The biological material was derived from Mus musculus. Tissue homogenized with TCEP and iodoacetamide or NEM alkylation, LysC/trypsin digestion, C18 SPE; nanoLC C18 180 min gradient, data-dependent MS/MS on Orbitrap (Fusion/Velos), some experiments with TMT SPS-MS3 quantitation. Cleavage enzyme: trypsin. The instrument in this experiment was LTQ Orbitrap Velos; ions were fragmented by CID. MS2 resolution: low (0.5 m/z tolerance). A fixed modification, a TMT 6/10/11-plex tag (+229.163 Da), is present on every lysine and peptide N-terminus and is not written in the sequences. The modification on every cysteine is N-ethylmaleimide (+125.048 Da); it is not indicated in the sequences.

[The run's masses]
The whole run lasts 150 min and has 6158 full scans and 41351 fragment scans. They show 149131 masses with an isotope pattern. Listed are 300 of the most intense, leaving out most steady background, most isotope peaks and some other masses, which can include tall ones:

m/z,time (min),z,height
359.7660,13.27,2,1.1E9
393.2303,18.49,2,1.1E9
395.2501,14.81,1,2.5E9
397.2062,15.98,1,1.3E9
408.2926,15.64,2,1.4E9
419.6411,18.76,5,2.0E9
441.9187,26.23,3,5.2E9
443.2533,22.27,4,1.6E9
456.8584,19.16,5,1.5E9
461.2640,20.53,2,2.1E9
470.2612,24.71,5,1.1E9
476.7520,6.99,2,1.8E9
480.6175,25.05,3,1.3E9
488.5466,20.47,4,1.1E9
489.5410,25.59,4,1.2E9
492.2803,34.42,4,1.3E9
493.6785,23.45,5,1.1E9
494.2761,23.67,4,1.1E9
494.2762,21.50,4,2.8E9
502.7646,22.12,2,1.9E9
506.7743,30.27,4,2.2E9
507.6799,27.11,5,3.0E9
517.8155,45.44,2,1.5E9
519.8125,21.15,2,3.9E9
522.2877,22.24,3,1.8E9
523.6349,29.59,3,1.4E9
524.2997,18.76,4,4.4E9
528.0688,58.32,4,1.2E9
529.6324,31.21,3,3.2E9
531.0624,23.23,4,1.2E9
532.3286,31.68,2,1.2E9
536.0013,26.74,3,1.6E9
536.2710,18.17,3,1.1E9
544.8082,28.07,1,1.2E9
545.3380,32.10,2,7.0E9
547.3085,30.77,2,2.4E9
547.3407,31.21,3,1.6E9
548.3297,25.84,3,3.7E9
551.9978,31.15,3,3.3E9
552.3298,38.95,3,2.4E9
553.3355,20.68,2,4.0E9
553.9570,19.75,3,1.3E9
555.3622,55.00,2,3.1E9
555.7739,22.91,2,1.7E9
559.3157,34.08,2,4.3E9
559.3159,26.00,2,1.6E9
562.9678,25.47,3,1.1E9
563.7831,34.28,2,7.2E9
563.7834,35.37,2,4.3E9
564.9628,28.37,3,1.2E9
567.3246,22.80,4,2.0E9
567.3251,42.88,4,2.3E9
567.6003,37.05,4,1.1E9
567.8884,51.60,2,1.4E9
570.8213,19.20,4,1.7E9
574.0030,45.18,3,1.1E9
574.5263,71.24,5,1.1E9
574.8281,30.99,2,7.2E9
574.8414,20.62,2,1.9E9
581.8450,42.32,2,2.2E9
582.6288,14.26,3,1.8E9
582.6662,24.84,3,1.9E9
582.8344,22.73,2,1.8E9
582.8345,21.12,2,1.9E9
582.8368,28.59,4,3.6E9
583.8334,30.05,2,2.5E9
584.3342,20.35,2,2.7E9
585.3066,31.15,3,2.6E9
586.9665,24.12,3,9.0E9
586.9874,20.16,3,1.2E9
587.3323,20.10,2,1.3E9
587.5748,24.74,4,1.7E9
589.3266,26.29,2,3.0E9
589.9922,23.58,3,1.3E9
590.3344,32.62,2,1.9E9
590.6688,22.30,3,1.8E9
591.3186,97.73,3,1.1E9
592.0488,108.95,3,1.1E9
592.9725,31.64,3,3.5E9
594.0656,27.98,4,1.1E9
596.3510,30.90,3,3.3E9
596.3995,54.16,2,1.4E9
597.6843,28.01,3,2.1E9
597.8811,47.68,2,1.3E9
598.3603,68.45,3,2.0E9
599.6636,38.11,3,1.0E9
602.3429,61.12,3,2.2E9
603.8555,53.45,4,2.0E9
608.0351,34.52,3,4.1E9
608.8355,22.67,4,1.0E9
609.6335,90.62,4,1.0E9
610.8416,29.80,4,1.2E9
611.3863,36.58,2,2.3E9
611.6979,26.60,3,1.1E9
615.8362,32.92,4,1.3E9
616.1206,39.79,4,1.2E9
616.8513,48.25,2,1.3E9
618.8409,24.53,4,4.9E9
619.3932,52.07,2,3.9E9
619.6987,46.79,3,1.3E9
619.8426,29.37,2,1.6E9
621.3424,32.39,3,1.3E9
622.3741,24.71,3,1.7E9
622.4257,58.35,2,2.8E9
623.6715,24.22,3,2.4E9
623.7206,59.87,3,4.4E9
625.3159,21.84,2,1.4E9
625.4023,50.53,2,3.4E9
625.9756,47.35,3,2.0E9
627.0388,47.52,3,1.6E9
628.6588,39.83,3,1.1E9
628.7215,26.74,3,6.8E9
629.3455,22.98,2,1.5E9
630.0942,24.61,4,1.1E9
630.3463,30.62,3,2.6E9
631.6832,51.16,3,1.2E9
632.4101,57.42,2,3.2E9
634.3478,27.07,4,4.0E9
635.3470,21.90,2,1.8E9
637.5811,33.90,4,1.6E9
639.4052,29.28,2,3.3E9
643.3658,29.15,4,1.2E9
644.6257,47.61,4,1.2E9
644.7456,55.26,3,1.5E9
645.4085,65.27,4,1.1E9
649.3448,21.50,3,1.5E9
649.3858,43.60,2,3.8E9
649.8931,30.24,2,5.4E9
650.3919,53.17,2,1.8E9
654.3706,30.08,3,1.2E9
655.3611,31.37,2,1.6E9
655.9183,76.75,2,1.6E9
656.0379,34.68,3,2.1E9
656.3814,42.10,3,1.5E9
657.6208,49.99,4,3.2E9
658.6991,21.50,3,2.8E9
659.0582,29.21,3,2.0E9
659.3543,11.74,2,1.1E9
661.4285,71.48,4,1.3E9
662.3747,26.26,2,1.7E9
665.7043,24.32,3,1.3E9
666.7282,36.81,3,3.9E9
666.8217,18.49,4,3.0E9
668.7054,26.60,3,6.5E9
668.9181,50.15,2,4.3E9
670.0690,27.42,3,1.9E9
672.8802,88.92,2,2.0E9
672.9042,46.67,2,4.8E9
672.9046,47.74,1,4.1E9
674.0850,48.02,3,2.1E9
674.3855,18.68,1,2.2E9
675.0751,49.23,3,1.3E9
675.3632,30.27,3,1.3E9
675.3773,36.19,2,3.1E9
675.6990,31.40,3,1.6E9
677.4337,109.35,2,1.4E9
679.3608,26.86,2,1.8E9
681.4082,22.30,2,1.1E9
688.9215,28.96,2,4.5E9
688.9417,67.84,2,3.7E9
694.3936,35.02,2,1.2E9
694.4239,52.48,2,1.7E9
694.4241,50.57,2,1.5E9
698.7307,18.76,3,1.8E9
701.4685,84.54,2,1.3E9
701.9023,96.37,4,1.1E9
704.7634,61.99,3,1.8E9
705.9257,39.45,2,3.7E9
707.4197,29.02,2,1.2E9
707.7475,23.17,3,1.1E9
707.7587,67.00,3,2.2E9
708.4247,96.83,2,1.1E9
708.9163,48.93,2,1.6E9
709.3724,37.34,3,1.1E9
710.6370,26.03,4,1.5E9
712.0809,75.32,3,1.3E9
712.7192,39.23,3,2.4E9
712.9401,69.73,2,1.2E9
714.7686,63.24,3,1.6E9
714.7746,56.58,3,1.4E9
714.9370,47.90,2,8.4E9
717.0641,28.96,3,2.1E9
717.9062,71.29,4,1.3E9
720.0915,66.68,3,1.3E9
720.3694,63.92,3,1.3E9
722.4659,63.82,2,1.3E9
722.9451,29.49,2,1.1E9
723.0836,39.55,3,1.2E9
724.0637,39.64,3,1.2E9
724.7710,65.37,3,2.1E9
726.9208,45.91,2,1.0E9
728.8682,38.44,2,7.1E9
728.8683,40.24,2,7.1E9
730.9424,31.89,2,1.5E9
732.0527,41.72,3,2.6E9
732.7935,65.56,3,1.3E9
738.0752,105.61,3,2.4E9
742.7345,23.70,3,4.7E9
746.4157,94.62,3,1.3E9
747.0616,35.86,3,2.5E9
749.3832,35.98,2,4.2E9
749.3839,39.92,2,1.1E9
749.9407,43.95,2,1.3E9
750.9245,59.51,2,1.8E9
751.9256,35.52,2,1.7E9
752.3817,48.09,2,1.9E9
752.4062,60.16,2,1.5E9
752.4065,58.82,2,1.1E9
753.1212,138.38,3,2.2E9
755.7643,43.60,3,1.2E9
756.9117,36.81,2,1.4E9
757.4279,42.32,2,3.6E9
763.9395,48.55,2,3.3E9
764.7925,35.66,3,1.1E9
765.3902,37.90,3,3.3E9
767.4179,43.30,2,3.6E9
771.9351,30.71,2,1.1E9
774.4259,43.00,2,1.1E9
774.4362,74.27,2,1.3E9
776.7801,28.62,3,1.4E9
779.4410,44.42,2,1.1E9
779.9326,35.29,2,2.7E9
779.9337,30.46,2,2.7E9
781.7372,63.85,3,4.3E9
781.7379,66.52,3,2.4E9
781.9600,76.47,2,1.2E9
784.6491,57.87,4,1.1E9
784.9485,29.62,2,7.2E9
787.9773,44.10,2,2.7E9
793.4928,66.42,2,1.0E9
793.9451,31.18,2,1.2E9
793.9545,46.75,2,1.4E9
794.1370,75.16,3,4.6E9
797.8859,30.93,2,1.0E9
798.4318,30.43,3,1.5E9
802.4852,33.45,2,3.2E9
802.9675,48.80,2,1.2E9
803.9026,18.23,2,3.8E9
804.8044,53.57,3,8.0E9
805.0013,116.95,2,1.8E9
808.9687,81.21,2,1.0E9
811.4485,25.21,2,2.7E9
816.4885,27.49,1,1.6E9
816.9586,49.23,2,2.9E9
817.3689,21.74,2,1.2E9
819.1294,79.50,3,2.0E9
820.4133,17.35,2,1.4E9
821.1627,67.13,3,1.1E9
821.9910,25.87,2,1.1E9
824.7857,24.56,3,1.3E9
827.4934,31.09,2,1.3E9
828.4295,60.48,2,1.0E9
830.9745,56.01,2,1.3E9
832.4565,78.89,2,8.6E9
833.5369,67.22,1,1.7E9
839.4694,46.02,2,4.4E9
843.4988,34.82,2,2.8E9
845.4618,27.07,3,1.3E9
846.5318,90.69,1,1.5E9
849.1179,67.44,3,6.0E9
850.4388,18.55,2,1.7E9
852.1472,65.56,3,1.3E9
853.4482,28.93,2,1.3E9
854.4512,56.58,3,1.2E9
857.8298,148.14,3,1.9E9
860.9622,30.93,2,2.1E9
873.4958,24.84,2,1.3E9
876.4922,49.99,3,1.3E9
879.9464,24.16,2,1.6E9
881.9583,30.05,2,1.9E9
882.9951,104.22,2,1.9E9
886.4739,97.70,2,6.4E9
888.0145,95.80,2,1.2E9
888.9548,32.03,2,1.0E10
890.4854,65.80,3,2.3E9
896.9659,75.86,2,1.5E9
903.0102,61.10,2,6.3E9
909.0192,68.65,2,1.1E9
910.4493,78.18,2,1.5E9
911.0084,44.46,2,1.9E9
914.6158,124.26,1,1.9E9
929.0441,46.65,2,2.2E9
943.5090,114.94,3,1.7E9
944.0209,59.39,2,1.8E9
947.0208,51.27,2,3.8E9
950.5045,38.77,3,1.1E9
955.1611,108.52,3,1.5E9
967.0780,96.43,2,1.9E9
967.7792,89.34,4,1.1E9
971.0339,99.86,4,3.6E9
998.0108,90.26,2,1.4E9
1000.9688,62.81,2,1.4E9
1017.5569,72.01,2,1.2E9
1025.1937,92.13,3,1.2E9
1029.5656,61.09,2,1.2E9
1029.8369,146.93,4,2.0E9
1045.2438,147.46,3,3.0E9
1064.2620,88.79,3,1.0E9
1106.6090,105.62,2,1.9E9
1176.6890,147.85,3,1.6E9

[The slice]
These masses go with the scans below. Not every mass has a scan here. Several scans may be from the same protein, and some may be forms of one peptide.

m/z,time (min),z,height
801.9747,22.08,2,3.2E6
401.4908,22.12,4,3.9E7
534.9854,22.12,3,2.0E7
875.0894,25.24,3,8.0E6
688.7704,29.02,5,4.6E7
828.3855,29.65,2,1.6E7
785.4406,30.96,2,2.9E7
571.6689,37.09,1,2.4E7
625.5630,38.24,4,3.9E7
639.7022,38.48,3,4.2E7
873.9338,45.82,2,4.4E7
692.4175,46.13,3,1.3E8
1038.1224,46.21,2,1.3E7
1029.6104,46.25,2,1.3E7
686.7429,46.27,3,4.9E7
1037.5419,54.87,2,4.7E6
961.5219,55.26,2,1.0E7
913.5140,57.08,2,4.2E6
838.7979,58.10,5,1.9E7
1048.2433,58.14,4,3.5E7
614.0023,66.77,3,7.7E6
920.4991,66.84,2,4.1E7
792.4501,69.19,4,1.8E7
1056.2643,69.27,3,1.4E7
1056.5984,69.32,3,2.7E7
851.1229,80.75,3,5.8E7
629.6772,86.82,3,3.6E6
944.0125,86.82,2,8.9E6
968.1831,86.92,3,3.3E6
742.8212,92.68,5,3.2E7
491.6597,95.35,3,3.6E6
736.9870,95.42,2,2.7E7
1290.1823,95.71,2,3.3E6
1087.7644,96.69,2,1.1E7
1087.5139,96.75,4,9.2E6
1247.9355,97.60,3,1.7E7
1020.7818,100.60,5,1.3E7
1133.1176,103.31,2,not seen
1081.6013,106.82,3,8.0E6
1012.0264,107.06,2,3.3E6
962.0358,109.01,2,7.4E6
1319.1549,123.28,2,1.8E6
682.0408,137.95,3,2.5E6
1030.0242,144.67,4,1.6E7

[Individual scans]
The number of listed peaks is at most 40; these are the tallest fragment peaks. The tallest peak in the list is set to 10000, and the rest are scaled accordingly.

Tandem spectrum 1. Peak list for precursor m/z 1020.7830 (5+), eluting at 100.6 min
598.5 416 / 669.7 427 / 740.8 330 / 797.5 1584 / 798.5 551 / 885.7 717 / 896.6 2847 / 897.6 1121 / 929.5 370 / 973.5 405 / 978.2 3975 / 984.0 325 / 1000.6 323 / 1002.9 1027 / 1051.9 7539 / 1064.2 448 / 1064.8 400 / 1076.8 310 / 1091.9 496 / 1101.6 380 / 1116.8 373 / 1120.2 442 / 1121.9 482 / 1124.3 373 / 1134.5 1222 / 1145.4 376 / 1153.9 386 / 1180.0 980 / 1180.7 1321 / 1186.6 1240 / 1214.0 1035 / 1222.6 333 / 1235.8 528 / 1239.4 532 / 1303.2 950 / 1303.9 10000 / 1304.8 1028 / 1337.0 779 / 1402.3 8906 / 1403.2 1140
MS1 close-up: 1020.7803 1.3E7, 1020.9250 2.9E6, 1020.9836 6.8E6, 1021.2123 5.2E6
Peptide: no peptide assigned

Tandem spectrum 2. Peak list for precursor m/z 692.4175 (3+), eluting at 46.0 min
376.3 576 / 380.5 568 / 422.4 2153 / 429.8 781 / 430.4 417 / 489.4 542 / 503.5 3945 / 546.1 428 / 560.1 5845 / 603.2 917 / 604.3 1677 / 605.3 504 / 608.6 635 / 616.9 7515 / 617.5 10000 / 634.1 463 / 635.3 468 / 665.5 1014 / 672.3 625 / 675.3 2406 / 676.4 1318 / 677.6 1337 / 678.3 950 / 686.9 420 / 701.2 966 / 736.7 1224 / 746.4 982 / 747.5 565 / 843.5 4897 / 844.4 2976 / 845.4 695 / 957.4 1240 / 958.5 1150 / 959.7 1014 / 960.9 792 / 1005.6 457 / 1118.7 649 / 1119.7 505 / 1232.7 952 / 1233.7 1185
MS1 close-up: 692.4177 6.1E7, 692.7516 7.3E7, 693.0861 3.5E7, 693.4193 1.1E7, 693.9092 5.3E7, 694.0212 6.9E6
Peptide: KATVFLNPAACK (very high, 99%)
Matched peaks: 376.3 -> y1 | 604.3 -> y2 | 675.3 -> y3 | 746.4 -> y4 | 843.5 -> y5 | 422.4 -> y5^2 | 957.4 -> y6 | 380.5 -> b3^2 | 429.8 -> b4^2 | 1005.6 -> b5 | 503.5 -> b5^2 | 1118.7 -> b6 | 560.1 -> b6^2 | 1232.7 -> b7 | 616.9 -> b7^2 | 665.5 -> b8^2 | 701.2 -> b9^2 | 736.7 -> b10^2 | 605.3 -> y2 isotope | 676.4 -> y3 isotope | 747.5 -> y4 isotope | 844.4 -> y5 isotope | 1119.7 -> b6 isotope

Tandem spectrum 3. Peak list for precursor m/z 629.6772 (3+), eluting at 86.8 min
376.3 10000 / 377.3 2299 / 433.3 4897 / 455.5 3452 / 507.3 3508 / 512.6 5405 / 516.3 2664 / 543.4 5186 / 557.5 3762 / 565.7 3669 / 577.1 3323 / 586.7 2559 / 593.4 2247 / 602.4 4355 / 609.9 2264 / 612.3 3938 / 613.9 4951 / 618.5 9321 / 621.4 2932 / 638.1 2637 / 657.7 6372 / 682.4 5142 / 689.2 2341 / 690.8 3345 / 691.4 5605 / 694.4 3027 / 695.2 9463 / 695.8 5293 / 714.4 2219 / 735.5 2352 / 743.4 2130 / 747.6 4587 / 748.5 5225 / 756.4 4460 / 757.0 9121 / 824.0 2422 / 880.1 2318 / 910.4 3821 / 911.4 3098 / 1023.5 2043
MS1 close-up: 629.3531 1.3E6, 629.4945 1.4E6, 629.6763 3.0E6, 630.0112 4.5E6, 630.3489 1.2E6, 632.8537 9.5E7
Peptide: QLFEYLENNMK (very high, 99%)
Matched peaks: 376.3 -> y1 | 507.3 -> y2 | 621.4 -> y3 | 735.5 -> y4 | 618.5 -> b3 | 910.4 -> b5 | 1023.5 -> b6 | 512.6 -> b6^2 | 577.1 -> b7^2 | 690.8 -> b9^2 | 756.4 -> b10^2 | 747.6 -> b4 or b10-H2O^2 | 377.3 -> y1 isotope

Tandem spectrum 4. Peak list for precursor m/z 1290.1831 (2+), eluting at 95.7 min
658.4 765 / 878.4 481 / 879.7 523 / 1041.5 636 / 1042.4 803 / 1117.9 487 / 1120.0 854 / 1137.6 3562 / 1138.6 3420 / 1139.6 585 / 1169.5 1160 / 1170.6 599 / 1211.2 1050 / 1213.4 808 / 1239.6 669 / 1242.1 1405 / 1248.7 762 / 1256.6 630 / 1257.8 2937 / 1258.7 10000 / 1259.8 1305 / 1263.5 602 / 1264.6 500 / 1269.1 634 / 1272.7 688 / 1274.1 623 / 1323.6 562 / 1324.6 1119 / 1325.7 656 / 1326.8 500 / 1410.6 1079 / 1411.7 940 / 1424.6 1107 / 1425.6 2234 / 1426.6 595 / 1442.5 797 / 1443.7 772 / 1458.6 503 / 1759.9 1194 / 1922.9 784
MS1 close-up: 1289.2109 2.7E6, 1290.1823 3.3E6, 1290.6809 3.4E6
Peptide: LVSEYGYQSWPSFSTLEK (high, 90%)
Matched peaks: 1137.6 -> y8 | 1323.6 -> y9 | 1410.6 -> y10 | 658.4 -> b4 | 878.4 -> b6 | 1041.5 -> b7 | 1169.5 -> b8 | 1256.6 -> b9 | 1442.5 -> b10 | 1239.6 -> b9-NH3 | 1424.6 -> b10-H2O | 1425.6 -> b10-NH3 | 1170.6 -> b8 isotope | 1411.7 -> y10 isotope | 1426.6 -> b10-NH3 isotope | 1443.7 -> b10 isotope

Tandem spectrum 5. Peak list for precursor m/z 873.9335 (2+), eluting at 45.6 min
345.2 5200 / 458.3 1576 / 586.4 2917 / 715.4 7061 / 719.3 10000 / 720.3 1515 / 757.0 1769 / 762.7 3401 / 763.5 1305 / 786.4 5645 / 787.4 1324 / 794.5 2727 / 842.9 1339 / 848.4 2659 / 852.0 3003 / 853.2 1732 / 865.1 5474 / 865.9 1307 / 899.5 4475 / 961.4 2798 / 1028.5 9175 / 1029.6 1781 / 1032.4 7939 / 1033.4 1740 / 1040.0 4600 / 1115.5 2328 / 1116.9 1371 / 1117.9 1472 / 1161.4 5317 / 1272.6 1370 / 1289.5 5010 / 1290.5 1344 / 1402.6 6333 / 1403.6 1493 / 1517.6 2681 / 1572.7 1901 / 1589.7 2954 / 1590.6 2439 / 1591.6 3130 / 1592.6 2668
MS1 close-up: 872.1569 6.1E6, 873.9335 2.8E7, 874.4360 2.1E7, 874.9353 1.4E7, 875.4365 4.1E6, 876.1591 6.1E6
Peptide: DIQEALESCQTR (very high, 99%)
Matched peaks: 719.3 -> y5 | 848.4 -> y6 | 961.4 -> y7 | 1032.4 -> y8 | 1161.4 -> y9 | 1289.5 -> y10 | 1402.6 -> y11 | 345.2 -> b1 | 458.3 -> b2 | 586.4 -> b3 | 715.4 -> b4 | 786.4 -> b5 | 899.5 -> b6 | 1028.5 -> b7 | 1115.5 -> b8 | 1572.7 -> b11 | 1272.6 -> y10-NH3 | 865.1 -> p-H2O^2 | 720.3 -> y5 isotope | 787.4 -> b5 isotope | 1029.6 -> b7 isotope | 1033.4 -> y8 isotope | 1290.5 -> y10 isotope | 1403.6 -> y11 isotope

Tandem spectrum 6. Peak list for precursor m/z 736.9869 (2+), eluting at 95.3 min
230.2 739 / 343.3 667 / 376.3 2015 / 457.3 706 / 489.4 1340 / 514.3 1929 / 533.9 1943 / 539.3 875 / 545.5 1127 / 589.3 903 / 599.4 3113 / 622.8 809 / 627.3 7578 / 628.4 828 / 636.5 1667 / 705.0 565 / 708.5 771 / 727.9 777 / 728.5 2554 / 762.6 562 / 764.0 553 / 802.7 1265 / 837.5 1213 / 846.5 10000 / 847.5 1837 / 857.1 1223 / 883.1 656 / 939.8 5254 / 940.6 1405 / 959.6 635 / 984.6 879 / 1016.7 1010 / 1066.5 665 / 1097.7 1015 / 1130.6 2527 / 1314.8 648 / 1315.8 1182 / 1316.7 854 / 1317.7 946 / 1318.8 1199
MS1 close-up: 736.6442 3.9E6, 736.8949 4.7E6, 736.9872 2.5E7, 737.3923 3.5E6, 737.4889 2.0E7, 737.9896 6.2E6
Peptide: INGLPIFLK (very high, 99%)
Matched peaks: 376.3 -> y1 | 489.4 -> y2 | 636.5 -> y3 | 846.5 -> y5 | 959.6 -> y6 | 1016.7 -> y7 | 1130.6 -> y8 | 343.3 -> b1 | 457.3 -> b2 | 514.3 -> b3 | 627.3 -> b4 | 837.5 -> b6 | 984.6 -> b7 | 1097.7 -> b8 | 599.4 -> a4 | 727.9 -> p-H2O^2 | 628.4 -> b4 isotope | 847.5 -> y5 isotope

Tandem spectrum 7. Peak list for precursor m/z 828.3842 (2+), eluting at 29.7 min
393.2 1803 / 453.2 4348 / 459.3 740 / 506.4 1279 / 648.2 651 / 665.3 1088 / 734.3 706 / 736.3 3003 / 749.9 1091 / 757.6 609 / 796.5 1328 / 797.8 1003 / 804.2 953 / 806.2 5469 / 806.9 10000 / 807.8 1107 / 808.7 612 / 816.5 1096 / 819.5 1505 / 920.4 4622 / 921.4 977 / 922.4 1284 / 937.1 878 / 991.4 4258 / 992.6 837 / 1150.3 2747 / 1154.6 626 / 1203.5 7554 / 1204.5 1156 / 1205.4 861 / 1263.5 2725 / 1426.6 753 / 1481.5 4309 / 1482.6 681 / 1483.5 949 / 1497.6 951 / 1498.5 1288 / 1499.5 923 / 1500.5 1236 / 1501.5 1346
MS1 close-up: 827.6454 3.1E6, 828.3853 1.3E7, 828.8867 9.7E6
Peptide: YICGEAPDYDR (very high, 99%)
Matched peaks: 453.2 -> y3 | 665.3 -> y5 | 736.3 -> y6 | 922.4 -> y8 | 1150.3 -> y9 | 1263.5 -> y10 | 393.2 -> b1 | 506.4 -> b2 | 734.3 -> b3 | 920.4 -> b5 | 991.4 -> b6 | 1203.5 -> b8 | 1481.5 -> b10 | 648.2 -> y5-NH3 | 819.5 -> p-H2O^2 | 921.4 -> b5 isotope | 992.6 -> b6 isotope | 1204.5 -> b8 isotope | 1482.6 -> b10 isotope

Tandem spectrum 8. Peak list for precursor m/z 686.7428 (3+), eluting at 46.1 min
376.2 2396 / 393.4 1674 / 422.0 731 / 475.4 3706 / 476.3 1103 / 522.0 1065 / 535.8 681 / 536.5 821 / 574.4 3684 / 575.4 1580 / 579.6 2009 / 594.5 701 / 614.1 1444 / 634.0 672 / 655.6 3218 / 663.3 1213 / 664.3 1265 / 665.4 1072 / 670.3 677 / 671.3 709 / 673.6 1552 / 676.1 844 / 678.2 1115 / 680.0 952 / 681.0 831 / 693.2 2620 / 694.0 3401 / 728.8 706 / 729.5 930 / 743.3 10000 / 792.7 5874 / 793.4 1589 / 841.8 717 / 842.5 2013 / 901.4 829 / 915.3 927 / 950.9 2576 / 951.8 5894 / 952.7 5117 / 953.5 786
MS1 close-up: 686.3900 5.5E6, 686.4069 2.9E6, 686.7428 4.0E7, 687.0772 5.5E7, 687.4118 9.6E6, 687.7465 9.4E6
Peptide: KVVGCSCVVVK (very high, 99%)
Matched peaks: 376.2 -> y1 | 475.4 -> y2 | 574.4 -> y3 | 673.6 -> y4 | 901.4 -> y5 | 393.4 -> b3^2 | 422.0 -> b4^2 | 535.8 -> b5^2 | 579.6 -> b6^2 | 693.2 -> b7^2 | 743.3 -> b8^2 | 792.7 -> b9^2 | 841.8 -> b10^2 | 476.3 -> y2 isotope | 575.4 -> y3 isotope

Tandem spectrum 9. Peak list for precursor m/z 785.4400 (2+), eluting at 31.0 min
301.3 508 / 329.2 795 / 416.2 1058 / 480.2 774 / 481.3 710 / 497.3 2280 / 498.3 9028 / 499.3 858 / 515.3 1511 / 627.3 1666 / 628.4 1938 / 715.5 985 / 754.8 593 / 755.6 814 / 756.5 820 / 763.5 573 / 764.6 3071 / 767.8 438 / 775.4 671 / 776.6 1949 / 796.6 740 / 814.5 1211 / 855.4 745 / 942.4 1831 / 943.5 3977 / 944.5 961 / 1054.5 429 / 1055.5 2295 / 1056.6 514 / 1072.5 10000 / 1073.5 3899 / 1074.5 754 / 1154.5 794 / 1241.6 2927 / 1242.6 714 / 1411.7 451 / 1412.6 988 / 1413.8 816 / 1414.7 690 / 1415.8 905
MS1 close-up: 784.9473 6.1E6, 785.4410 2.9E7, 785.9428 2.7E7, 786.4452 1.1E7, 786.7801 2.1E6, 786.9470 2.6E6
Peptide: VSVISVEEPPQ[+0.9840]R (high, 95%)
Matched peaks: 498.3 -> y4 | 627.3 -> y5 | 756.5 -> y6 | 855.4 -> y7 | 942.4 -> y8 | 1055.5 -> y9 | 1154.5 -> y10 | 1241.6 -> y11 | 329.2 -> b1 | 416.2 -> b2 | 515.3 -> b3 | 628.4 -> b4 | 715.5 -> b5 | 814.5 -> b6 | 943.5 -> b7 | 1072.5 -> b8 | 480.2 -> y4-H2O | 497.3 -> b3-H2O | 796.6 -> b6-H2O | 1054.5 -> b8-H2O | 301.3 -> a1 | 776.6 -> p-H2O^2 | 499.3 -> y4 isotope | 944.5 -> b7 isotope | 1056.6 -> y9 isotope | 1073.5 -> b8 isotope | 1242.6 -> y11 isotope

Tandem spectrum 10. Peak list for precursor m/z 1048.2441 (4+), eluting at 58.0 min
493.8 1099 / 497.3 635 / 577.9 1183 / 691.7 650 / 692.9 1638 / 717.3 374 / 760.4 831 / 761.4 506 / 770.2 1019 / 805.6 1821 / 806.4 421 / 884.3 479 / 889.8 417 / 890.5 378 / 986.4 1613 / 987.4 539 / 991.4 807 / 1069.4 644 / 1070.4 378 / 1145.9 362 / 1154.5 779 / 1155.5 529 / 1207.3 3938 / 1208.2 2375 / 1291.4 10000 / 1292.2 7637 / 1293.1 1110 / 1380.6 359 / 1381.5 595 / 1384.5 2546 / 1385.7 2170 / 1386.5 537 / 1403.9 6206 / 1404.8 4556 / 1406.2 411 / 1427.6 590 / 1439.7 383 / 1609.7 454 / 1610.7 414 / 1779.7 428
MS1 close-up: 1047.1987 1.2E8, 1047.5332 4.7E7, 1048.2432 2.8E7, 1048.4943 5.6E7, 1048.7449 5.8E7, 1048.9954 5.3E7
Peptide: VPAPESTASDEAPGAPAPPEPPESCAPEPAPEGPSQSER (high, 90%)
Matched peaks: 760.4 -> y7 | 986.4 -> y9 | 493.8 -> y9^2 | 1154.5 -> y11 | 577.9 -> y11^2 | 1380.6 -> y13 | 1207.3 -> y22^2 | 1291.4 -> y24^2 | 1403.9 -> y27^2 | 497.3 -> b3 | 1069.4 -> b9 | 1384.5 -> b12 | 692.9 -> b12^2 | 770.2 -> b14^2 | 1609.7 -> b15 | 805.6 -> b15^2 | 761.4 -> y7 isotope | 987.4 -> y9 isotope | 1070.4 -> b9 isotope | 1155.5 -> y11 isotope | 1385.7 -> b12 isotope | 1610.7 -> b15 isotope

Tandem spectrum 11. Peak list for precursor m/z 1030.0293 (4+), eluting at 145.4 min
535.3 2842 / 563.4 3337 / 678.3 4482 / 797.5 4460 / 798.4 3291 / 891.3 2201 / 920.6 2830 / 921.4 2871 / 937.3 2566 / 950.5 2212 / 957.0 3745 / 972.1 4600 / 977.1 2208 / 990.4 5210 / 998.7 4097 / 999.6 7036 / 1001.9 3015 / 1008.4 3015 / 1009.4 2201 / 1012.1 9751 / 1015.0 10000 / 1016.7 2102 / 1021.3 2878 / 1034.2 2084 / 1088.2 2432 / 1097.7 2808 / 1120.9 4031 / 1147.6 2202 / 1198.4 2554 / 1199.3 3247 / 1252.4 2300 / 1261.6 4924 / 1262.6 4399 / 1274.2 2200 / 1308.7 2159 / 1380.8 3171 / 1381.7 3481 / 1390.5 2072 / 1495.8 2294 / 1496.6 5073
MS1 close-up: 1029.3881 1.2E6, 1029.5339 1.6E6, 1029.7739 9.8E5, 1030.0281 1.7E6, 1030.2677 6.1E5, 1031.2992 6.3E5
Peptide: none found

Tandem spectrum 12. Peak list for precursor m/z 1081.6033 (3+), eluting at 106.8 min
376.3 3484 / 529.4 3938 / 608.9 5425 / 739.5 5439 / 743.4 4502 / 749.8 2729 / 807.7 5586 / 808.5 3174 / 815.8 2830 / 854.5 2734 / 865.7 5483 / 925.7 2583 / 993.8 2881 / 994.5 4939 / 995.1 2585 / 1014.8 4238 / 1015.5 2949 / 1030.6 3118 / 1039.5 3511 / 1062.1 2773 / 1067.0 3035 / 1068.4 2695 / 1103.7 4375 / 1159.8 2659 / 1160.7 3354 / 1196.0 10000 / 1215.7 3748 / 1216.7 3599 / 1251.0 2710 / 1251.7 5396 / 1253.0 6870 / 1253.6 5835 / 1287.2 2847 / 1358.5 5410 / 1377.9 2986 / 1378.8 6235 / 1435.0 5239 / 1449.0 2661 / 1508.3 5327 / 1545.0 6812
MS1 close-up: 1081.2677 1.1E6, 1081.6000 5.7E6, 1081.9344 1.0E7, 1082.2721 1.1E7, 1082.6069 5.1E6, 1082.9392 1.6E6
Peptide: LADVDKDGLLDDEEFALAN[+0.9840]HLIK (high, 95%)
Matched peaks: 376.3 -> y1 | 739.5 -> y4 | 854.5 -> y5 | 925.7 -> y6 | 815.8 -> y12^2 | 1014.8 -> y16^2 | 1251.0 -> y18^2 | 529.4 -> b3 | 743.4 -> b5 | 1215.7 -> b7 | 807.7 -> b11^2 | 994.5 -> b14^2 | 1159.8 -> b17^2 | 1253.0 -> b19^2 | 1377.9 -> b21^2 | 749.8 -> b10^2 or y11-NH3^2 | 1216.7 -> b7 isotope

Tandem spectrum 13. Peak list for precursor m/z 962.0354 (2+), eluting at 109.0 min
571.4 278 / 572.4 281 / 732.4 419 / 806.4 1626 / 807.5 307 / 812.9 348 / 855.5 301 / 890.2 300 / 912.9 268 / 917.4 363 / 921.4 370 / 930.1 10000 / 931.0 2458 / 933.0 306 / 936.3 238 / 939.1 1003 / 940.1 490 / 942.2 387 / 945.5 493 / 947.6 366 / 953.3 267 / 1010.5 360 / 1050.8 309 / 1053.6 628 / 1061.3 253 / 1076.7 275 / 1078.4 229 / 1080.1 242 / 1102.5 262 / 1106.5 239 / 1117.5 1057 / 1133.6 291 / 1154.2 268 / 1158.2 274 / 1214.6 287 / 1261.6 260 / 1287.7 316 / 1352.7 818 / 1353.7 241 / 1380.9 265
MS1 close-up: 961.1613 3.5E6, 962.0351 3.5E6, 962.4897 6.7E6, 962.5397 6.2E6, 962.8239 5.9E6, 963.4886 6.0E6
Peptide: TQLGLLM[+15.9949]DGFNSLLR (high, 90%)
Matched peaks: 806.4 -> y7 | 921.4 -> y8 | 572.4 -> b3 | 855.5 -> b6 | 1117.5 -> b8 | 732.4 -> y6-NH3 | 807.5 -> y7 isotope

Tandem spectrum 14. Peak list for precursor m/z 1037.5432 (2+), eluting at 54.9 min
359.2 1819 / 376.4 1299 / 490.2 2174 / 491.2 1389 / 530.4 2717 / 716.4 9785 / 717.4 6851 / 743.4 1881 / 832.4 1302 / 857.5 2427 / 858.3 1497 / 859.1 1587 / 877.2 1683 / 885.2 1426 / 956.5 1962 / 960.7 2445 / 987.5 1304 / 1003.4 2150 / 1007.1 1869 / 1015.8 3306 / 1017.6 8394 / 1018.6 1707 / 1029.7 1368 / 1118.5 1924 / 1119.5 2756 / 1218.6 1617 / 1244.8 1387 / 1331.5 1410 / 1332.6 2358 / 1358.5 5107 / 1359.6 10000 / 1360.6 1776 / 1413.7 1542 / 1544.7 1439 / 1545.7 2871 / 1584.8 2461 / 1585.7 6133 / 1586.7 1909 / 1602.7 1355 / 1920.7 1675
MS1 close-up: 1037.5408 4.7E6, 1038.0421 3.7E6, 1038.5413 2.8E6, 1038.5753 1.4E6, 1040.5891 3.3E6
Peptide: Q[+0.9840]MPGVNVTWDGEGPK (very high, 98%)
Matched peaks: 376.4 -> y1 | 530.4 -> y3 | 716.4 -> y5 | 1017.6 -> y7 | 1118.5 -> y8 | 359.2 -> b1 | 490.2 -> b2 | 743.4 -> b5 | 857.5 -> b6 | 956.5 -> b7 | 1358.5 -> b10 | 1544.7 -> b12 | 1413.7 -> y11-NH3 | 1584.8 -> y13 or b13-NH3 | 858.3 -> b6 isotope | 1018.6 -> y7 isotope

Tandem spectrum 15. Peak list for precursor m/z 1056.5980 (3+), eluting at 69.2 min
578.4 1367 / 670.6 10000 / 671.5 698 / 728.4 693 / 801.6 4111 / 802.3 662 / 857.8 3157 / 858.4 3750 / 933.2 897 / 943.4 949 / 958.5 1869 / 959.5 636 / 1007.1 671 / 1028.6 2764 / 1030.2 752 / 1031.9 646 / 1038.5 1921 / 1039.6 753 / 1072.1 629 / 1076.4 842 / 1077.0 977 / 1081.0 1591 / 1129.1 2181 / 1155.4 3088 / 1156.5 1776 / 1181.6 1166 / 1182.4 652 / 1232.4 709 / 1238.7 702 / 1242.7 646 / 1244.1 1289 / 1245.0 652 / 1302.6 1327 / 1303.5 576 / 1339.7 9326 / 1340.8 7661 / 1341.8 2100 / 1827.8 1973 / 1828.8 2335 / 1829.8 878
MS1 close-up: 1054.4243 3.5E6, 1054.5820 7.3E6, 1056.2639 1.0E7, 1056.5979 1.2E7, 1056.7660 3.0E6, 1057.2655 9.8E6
Peptide: AACQEAQVFGNQLIPPNAQVKK as its M+1 isotope (moderate, 70%); or AACQEAQVFGN[+0.9840]QLIPPNAQVKK (very low, 10%)
Matched peaks, assuming the first: 1242.7 -> y7 | 1339.7 -> y8 | 670.6 -> y8^2 | 933.2 -> y13^2 | 1007.1 -> y14^2 | 1155.4 -> b8 | 578.4 -> b8^2 | 1302.6 -> b9 | 801.6 -> b12^2 | 857.8 -> b13^2 | 1827.8 -> b14 | 943.4 -> y4-NH3 | 1038.5 -> b7-H2O | 1039.6 -> b7-H2O isotope | 1156.5 -> b8 isotope | 1303.5 -> b9 isotope | 1340.8 -> y8 isotope | 1828.8 -> b14 isotope

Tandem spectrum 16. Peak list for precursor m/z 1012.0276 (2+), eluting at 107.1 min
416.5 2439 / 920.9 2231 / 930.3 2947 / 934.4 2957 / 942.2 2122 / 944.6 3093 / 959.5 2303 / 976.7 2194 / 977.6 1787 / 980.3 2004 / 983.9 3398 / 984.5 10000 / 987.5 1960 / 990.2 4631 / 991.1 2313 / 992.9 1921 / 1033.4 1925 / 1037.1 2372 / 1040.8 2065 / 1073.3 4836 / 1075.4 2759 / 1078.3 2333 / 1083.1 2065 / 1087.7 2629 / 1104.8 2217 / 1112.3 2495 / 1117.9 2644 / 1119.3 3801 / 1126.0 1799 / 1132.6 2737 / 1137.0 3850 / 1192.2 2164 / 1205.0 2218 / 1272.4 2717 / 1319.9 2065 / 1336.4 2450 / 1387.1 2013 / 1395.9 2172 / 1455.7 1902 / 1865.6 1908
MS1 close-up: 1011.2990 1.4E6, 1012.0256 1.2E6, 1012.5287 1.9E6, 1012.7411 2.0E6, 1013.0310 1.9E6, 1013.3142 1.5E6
Peptide: ADSQFLVEIMEINER (high, 90%)
Matched peaks: 1033.4 -> y8 | 1132.6 -> y9 | 990.2 -> b7 | 1119.3 -> b8 | 991.1 -> b7 isotope

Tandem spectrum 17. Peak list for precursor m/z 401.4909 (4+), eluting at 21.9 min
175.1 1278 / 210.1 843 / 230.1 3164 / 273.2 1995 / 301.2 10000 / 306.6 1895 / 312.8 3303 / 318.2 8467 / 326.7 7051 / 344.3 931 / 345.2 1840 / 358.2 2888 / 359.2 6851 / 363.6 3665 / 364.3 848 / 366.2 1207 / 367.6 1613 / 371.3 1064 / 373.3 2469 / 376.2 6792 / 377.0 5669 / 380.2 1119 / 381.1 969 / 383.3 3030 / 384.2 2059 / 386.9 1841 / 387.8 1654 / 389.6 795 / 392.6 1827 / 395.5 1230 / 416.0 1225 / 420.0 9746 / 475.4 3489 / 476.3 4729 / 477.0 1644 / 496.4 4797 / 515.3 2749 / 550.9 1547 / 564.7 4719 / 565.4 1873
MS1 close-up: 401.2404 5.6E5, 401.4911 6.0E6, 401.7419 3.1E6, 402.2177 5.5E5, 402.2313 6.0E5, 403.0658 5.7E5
Peptide: N[+0.9840]GLHLPEHVK (high, 95%)
Matched peaks: 376.2 -> y1 | 475.4 -> y2 | 420.0 -> y5^2 | 476.3 -> y6^2 | 345.2 -> b1 | 515.3 -> b3 | 326.7 -> b4^2 | 383.3 -> b5^2 | 496.4 -> b7^2 | 564.7 -> b8^2

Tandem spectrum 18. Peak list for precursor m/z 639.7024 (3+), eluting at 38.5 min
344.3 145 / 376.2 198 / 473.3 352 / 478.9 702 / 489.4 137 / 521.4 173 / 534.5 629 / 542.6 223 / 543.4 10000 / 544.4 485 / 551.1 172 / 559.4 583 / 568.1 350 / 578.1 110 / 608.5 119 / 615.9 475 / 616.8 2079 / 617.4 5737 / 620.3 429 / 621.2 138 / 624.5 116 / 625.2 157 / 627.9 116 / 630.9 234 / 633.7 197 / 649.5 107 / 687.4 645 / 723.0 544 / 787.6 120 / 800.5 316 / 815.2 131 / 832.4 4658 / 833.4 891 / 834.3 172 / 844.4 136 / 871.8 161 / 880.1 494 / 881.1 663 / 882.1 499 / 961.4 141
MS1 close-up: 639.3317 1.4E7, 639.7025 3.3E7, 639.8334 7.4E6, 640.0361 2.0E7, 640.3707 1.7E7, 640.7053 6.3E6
Peptide: NEFPDERIPTLK (very high, 99%)
Matched peaks: 687.4 -> y4 | 800.5 -> y5 | 478.9 -> y6^2 | 543.4 -> y7^2 | 723.0 -> y10^2 | 473.3 -> b2 | 620.3 -> b3 | 832.4 -> b5 | 961.4 -> b6 | 559.4 -> b7^2 | 615.9 -> b8^2 | 534.5 -> y7-H2O^2 | 621.2 -> b3 isotope | 833.4 -> b5 isotope

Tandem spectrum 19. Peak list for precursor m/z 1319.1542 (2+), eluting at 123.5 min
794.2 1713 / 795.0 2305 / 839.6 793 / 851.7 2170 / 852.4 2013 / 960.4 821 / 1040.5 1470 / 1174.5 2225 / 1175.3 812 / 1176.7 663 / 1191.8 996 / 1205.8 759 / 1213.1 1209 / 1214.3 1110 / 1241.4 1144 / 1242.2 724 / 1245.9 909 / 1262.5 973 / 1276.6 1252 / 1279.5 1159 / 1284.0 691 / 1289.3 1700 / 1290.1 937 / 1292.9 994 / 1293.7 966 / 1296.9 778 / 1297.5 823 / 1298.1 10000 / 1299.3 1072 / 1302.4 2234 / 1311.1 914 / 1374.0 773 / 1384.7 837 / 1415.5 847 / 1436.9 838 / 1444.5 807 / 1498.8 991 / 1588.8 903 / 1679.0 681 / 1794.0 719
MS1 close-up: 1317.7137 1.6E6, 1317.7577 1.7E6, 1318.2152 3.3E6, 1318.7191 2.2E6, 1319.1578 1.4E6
Peptide: no peptide assigned

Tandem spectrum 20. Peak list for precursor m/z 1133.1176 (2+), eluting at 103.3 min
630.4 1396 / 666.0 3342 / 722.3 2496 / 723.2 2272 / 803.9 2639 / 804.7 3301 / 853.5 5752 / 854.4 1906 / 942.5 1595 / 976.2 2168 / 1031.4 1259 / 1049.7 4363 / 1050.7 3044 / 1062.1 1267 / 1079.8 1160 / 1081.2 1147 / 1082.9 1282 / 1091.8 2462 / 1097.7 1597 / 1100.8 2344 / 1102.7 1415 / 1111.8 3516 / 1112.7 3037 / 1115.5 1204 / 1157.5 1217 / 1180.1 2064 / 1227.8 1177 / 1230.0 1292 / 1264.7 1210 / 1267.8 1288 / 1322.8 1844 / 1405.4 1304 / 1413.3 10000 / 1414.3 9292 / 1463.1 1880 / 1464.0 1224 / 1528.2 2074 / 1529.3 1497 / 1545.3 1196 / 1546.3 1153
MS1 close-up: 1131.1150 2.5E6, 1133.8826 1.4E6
Peptide: unassigned

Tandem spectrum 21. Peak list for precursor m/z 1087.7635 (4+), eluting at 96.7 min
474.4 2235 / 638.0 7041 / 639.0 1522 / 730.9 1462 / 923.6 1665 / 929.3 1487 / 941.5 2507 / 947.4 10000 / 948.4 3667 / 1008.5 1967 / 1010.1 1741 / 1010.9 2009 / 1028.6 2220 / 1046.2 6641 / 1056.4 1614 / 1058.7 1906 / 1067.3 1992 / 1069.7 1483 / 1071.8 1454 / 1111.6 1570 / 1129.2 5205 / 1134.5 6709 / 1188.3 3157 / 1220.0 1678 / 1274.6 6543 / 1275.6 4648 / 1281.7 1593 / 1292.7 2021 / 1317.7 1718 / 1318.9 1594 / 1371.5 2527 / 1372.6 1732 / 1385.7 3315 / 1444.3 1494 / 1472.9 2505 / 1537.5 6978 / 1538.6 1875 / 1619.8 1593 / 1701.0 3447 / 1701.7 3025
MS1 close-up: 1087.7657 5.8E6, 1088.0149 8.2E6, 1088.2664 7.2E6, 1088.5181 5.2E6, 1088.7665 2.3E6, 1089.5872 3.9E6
Peptide: QLEDILSTYCVDNNQGGPAEEGAQGEPTEPEDTEK as its M+1 isotope (high, 85%)
Matched peaks: 947.4 -> y6 | 474.4 -> y6^2 | 1274.6 -> y9 | 638.0 -> y9^2 | 730.9 -> y11^2 | 1071.8 -> y18^2 | 1129.2 -> y20^2 | 941.5 -> b6 | 1028.6 -> b7 | 1292.7 -> b9 | 1619.8 -> b11 | 1046.2 -> b15^2 | 1444.3 -> b24^2 | 1472.9 -> b25^2 | 1537.5 -> b26^2 | 1701.0 -> b29^2 | 1111.6 -> b8-H2O | 923.6 -> y15^2 or b6-H2O | 948.4 -> y6 isotope | 1275.6 -> y9 isotope

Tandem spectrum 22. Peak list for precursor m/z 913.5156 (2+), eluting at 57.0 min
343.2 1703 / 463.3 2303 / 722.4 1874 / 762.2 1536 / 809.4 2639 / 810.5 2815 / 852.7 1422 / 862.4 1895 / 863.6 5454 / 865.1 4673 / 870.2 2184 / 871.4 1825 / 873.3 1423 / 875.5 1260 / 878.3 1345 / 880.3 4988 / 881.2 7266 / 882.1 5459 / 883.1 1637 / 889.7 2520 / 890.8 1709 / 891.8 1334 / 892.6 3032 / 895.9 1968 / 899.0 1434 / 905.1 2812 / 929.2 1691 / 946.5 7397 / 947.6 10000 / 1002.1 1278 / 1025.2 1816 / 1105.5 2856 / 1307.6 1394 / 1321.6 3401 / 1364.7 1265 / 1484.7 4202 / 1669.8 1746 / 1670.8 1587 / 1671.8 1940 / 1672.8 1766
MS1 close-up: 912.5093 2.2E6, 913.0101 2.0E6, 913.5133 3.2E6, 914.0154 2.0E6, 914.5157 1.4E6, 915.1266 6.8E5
Peptide: IYSESAPSWLSK (very high, 99%)
Matched peaks: 463.3 -> y2 | 946.5 -> y6 | 343.2 -> b1 | 722.4 -> b4 | 809.4 -> b5 | 880.3 -> b6 | 862.4 -> b6-H2O

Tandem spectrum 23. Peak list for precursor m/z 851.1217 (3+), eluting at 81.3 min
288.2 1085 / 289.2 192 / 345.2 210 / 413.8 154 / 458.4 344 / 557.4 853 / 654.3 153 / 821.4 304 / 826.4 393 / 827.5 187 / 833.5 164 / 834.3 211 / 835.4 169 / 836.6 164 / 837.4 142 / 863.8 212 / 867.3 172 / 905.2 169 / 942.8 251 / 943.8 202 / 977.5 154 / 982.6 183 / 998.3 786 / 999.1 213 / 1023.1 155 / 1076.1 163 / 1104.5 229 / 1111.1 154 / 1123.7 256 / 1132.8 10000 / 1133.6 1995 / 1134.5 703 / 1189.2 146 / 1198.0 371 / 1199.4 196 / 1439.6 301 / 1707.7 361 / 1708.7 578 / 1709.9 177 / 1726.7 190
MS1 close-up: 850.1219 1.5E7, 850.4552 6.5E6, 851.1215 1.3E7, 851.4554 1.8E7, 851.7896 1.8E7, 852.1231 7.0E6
Peptide: DLVPGDTVCLSVGDRVPADLR (high, 90%)
Matched peaks: 288.2 -> y2 | 998.3 -> y18^2 | 1104.5 -> y20^2 | 345.2 -> b1 | 458.4 -> b2 | 557.4 -> b3 | 1132.8 -> b19^2 | 1123.7 -> b19-H2O^2

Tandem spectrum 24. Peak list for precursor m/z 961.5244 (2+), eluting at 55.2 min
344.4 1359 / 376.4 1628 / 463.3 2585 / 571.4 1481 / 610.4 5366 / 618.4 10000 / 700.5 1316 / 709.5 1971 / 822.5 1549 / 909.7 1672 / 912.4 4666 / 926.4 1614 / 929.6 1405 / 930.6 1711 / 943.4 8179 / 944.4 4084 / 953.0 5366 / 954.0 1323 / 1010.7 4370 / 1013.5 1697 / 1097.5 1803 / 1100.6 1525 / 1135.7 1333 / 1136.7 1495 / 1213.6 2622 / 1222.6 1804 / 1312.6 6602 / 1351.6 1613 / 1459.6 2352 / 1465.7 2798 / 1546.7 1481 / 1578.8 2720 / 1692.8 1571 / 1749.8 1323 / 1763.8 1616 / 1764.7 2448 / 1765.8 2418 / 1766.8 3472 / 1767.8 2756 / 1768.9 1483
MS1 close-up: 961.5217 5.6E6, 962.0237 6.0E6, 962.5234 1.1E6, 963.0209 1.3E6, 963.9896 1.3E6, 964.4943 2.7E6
Peptide: NLNED[-18.0106]DTSLVFSK (low, 45%); or NLNEDD[-18.0106]TSLVFSK (low, 45%)
Matched peaks, assuming the first: 376.4 -> y1 | 463.3 -> y2 | 610.4 -> y3 | 709.5 -> y4 | 822.5 -> y5 | 909.7 -> y6 | 1010.7 -> y7 | 1222.6 -> y9 | 1351.6 -> y10 | 1465.7 -> y11 | 1578.8 -> y12 | 344.4 -> b1 | 571.4 -> b3 | 700.5 -> b4 | 912.4 -> b6 | 1013.5 -> b7 | 1100.6 -> b8 | 1213.6 -> b9 | 1312.6 -> b10 | 1459.6 -> b11 | 1546.7 -> b12

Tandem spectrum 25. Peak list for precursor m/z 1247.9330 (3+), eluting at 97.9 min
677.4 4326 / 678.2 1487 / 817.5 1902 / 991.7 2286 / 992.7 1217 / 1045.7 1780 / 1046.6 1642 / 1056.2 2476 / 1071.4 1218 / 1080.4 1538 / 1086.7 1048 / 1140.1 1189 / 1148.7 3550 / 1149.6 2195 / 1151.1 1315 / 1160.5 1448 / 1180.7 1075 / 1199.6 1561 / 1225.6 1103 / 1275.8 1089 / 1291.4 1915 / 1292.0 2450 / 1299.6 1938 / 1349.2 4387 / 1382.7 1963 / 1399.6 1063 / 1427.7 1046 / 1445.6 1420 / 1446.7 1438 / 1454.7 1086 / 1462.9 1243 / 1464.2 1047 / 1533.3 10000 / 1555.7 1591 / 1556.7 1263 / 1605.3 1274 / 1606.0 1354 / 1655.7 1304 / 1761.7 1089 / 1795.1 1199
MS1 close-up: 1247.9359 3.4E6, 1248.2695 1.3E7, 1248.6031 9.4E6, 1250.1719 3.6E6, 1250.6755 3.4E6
Peptide: GGAFDGTMNGPFGHGYGEGAGEGIDDVEWVVGK as its M+1 isotope (low, 60%); or GGAFDGTMN[+0.9840]GPFGHGYGEGAGEGIDDVEWVVGK (very low, 15%)
Matched peaks, assuming the first: 817.5 -> y5 | 1045.7 -> y7 | 1160.5 -> y8 | 1275.8 -> y9 | 1445.6 -> y11 | 1180.7 -> y21^2 | 677.4 -> b5 | 1080.4 -> b9 | 991.7 -> b18^2 | 1148.7 -> b22^2 | 1291.4 -> b25^2 | 1462.9 -> b28^2 | 1555.7 -> b29^2 | 1605.3 -> b30^2 | 1427.7 -> y11-H2O | 678.2 -> b5 isotope | 1446.7 -> y11 isotope

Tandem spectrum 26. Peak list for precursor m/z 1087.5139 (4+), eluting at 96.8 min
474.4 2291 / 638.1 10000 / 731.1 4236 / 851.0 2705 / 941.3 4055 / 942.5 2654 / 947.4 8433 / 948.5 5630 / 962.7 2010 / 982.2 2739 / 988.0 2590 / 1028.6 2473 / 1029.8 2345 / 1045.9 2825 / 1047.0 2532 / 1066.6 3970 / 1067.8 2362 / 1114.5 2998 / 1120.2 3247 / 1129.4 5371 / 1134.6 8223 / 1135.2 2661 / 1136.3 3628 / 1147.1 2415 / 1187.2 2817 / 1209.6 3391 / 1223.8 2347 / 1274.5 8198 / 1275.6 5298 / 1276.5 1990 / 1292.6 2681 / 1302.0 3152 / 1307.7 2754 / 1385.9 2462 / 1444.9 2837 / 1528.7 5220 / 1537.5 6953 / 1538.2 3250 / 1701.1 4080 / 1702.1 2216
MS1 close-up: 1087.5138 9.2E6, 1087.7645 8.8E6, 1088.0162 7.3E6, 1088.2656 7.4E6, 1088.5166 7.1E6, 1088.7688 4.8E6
Peptide: QLEDILSTYCVDNNQGGPAEEGAQGEPTEPEDTEK (low, 60%)
Matched peaks: 947.4 -> y6 | 474.4 -> y6^2 | 1274.5 -> y9 | 988.0 -> y16^2 | 941.3 -> b6 | 1028.6 -> b7 | 1292.6 -> b9 | 1045.9 -> b15^2 | 1187.2 -> b19^2 | 1537.5 -> b26^2 | 1701.1 -> b29^2 | 1129.4 -> b8 or y20^2 | 948.5 -> y6 isotope | 1275.6 -> y9 isotope

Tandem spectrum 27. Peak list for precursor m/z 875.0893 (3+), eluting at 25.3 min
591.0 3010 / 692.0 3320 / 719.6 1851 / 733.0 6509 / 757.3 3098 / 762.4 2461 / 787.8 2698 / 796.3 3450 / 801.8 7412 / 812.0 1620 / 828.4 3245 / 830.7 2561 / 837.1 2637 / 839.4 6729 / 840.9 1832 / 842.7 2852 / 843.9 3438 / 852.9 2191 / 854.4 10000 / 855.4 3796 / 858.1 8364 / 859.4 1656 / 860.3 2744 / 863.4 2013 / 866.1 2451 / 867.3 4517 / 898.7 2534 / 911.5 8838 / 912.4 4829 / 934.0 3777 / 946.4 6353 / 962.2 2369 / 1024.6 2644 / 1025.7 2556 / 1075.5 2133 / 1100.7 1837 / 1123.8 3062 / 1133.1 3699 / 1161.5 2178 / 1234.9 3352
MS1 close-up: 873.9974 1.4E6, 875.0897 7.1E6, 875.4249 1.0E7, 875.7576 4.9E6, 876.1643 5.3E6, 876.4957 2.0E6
Peptide: SGIGTGDEPGPQGLNGEAGPEDPSR (low, 60%)
Matched peaks: 757.3 -> y7 | 828.4 -> y8 | 762.4 -> y15^2 | 839.4 -> y17^2 | 946.4 -> b8 | 1100.7 -> b10 | 692.0 -> b13^2 | 898.7 -> b17^2 | 934.0 -> b18^2 | 1075.5 -> b21^2 | 1133.1 -> b22^2 | 796.3 -> b15-H2O^2

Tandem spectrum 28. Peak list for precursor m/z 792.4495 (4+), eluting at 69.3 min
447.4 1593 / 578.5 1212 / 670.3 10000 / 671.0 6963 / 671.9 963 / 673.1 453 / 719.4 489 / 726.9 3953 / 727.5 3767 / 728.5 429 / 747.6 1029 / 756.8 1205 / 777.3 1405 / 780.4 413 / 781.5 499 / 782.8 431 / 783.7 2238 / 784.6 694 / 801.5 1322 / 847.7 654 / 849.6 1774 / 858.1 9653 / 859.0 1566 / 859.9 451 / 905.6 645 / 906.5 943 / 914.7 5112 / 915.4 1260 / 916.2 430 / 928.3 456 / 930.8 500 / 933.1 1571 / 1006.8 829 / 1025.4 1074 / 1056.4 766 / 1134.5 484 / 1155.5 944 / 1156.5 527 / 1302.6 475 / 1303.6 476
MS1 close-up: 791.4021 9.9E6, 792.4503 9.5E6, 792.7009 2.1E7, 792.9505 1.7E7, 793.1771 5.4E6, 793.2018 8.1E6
Peptide: AACQEAQVFGNQLIPPNAQVKK (high, 90%)
Matched peaks: 670.3 -> y8^2 | 726.9 -> y9^2 | 783.7 -> y10^2 | 847.7 -> y11^2 | 933.1 -> y13^2 | 1006.8 -> y14^2 | 747.6 -> y16^3 | 928.3 -> b6 | 1155.5 -> b8 | 578.5 -> b8^2 | 1302.6 -> b9 | 801.5 -> b12^2 | 858.1 -> b13^2 | 914.7 -> b14^2 | 905.6 -> b14-H2O^2 | 1156.5 -> b8 isotope | 1303.6 -> b9 isotope

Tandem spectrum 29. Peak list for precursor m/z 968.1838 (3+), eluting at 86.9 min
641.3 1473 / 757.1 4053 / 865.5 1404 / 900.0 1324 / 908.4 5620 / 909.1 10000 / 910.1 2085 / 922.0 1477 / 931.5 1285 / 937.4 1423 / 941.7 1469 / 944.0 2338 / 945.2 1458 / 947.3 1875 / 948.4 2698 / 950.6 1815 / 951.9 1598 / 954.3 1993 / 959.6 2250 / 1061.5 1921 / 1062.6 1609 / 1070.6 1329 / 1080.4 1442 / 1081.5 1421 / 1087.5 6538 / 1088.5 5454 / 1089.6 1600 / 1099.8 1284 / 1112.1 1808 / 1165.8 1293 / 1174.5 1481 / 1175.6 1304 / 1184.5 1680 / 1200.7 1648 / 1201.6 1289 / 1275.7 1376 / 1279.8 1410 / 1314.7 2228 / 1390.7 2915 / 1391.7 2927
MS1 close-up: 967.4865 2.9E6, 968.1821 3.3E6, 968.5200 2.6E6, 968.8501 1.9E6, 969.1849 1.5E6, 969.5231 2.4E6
Peptide: QLSTTTSILTDPSQLPEQASEAVTR (high, 90%)
Matched peaks: 1087.5 -> y10 | 1200.7 -> y11 | 757.1 -> y14^2 | 948.4 -> b7 | 1061.5 -> b8 | 1174.5 -> b9 | 1275.7 -> b10 | 1390.7 -> b11 | 908.4 -> b15^2 | 641.3 -> b4-H2O | 1112.1 -> b19-H2O^2 | 1062.6 -> b8 isotope | 1088.5 -> y10 isotope | 1175.6 -> b9 isotope | 1201.6 -> y11 isotope | 1391.7 -> b11 isotope

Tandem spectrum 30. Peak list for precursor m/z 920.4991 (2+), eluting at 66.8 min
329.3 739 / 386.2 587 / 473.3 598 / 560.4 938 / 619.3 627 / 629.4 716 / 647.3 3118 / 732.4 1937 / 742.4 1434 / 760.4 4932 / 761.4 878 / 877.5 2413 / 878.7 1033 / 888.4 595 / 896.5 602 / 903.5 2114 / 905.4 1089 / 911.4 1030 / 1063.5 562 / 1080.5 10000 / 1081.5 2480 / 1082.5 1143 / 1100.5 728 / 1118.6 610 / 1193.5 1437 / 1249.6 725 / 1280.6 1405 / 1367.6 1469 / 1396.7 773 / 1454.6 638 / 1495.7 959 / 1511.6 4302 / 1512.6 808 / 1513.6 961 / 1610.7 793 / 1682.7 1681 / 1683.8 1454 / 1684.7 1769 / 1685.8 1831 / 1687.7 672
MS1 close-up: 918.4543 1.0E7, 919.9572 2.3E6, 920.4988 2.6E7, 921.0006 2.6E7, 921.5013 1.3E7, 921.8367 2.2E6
Peptide: VGSSSLPSSSMFVLGR (very high, 99%)
Matched peaks: 896.5 -> y8 | 1080.5 -> y10 | 1193.5 -> y11 | 1280.6 -> y12 | 1367.6 -> y13 | 1454.6 -> y14 | 1511.6 -> y15 | 329.3 -> b1 | 386.2 -> b2 | 473.3 -> b3 | 560.4 -> b4 | 647.3 -> b5 | 760.4 -> b6 | 1118.6 -> b10 | 1249.6 -> b11 | 1396.7 -> b12 | 1495.7 -> b13 | 1063.5 -> y10-NH3 | 629.4 -> b5-H2O | 742.4 -> b6-H2O | 1100.5 -> b10-H2O | 619.3 -> a5 | 732.4 -> a6 | 911.4 -> p-H2O^2 | 761.4 -> b6 isotope | 1081.5 -> y10 isotope | 1512.6 -> y15 isotope

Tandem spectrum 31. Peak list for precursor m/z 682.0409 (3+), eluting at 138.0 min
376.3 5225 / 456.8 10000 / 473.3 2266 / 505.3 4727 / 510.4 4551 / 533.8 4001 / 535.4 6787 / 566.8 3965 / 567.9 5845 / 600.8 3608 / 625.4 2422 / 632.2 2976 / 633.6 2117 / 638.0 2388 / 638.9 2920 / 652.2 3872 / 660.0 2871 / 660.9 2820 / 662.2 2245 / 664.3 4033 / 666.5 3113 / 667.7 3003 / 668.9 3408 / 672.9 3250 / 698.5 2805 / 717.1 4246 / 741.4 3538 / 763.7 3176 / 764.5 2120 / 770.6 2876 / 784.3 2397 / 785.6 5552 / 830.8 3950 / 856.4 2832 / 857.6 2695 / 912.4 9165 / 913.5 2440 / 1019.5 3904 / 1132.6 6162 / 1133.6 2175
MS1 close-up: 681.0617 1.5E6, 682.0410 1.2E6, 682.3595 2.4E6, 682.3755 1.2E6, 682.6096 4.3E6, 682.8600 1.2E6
Peptide: GFQFFYLPYFEK (very high, 99%)
Matched peaks: 376.3 -> y1 | 505.3 -> y2 | 652.2 -> y3 | 912.4 -> y5 | 456.8 -> y5^2 | 856.4 -> b5 | 1019.5 -> b6 | 510.4 -> b6^2 | 1132.6 -> b7 | 566.8 -> b7^2 | 770.6 -> b10^2 | 913.5 -> y5 isotope | 1133.6 -> b7 isotope

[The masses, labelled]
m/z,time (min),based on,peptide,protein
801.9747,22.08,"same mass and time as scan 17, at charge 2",N[+0.9840]GLHLPEHVK,Nln
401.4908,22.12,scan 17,N[+0.9840]GLHLPEHVK,Nln
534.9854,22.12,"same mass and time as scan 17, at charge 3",N[+0.9840]GLHLPEHVK,Nln
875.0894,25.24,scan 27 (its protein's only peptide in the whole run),SGIGTGDEPGPQGLNGEAGPEDPSR (uncertain),"Ppm1g, if the peptide is right (rests on one peptide)"
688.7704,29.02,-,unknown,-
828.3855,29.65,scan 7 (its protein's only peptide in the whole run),YICGEAPDYDR,Gstm5 (rests on one peptide)
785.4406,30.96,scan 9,VSVISVEEPPQ[+0.9840]R,Etfb
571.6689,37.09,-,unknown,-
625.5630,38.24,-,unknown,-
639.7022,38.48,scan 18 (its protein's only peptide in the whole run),NEFPDERIPTLK,Gde1 (rests on one peptide)
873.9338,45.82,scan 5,DIQEALESCQTR,Tmcc3
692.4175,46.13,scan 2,KATVFLNPAACK,Agk
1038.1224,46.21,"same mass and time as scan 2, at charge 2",KATVFLNPAACK,Agk
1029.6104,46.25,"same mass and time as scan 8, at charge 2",KVVGCSCVVVK,Rps12
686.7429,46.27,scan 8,KVVGCSCVVVK,Rps12
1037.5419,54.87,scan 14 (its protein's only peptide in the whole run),Q[+0.9840]MPGVNVTWDGEGPK,Pdhx (rests on one peptide)
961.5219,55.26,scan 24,NLNED[-18.0106]DTSLVFSK (site uncertain),Nln
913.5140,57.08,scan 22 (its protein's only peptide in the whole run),IYSESAPSWLSK,Gask1b (rests on one peptide)
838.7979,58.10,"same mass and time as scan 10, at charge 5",VPAPESTASDEAPGAPAPPEPPESCAPEPAPEGPSQSER,Mxra7
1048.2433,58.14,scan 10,VPAPESTASDEAPGAPAPPEPPESCAPEPAPEGPSQSER,Mxra7
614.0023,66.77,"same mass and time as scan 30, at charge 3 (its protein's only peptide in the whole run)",VGSSSLPSSSMFVLGR,Nup153 (rests on one peptide)
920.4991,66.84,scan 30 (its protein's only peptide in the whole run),VGSSSLPSSSMFVLGR,Nup153 (rests on one peptide)
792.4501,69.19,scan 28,AACQEAQVFGNQLIPPNAQVKK,Agk
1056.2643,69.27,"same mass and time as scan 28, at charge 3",AACQEAQVFGNQLIPPNAQVKK,Agk
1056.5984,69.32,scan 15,AACQEAQVFGNQLIPPNAQVKK as its M+1 isotope (uncertain),"Agk, if the peptide is right"
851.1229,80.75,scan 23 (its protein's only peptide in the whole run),DLVPGDTVCLSVGDRVPADLR,Atp2c1 (rests on one peptide)
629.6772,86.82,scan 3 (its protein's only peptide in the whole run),QLFEYLENNMK,Parp14 (rests on one peptide)
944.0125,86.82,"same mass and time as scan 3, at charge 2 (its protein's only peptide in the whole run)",QLFEYLENNMK,Parp14 (rests on one peptide)
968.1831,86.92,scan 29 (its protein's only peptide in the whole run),QLSTTTSILTDPSQLPEQASEAVTR,Mlxip (rests on one peptide)
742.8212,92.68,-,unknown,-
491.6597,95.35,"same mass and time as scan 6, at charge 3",INGLPIFLK,Manba
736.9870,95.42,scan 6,INGLPIFLK,Manba
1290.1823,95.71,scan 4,LVSEYGYQSWPSFSTLEK,Manba
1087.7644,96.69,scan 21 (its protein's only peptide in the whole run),QLEDILSTYCVDNNQGGPAEEGAQGEPTEPEDTEK as its M+1 isotope,Txlna (rests on one peptide)
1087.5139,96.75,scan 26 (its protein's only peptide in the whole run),QLEDILSTYCVDNNQGGPAEEGAQGEPTEPEDTEK (uncertain),"Txlna, if the peptide is right (rests on one peptide)"
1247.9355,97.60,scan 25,GGAFDGTMNGPFGHGYGEGAGEGIDDVEWVVGK as its M+1 isotope (uncertain),"Ehd1, if the peptide is right"
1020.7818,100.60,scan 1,unknown,-
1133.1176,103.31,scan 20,unknown,-
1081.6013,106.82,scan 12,LADVDKDGLLDDEEFALAN[+0.9840]HLIK,Ehd1
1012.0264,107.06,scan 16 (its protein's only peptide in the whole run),ADSQFLVEIMEINER,Hscb (rests on one peptide)
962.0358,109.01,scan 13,TQLGLLM[+15.9949]DGFNSLLR,Sacm1l
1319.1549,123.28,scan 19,unknown,-
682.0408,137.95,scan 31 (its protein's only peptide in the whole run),GFQFFYLPYFEK,Tmem134 (rests on one peptide)
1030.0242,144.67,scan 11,unknown,-

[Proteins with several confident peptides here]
- Scans 2 and 28: 2 peptides of Acylglycerol kinase, mitochondrial (Agk, Q9ESW4). These scans cover residues 41-73 of its 421 residues. Scan 15 may belong here too.
- Scans 4 and 6: 2 peptides of Beta-mannosidase (Manba, Q8K2I4). These scans cover residues 345-353 and 551-568 of its 879 residues.
- Scans 17 and 24: 2 peptides of Neurolysin, mitochondrial (Nln, Q91YP2). These scans cover residues 176-185 and 205-217 of its 704 residues.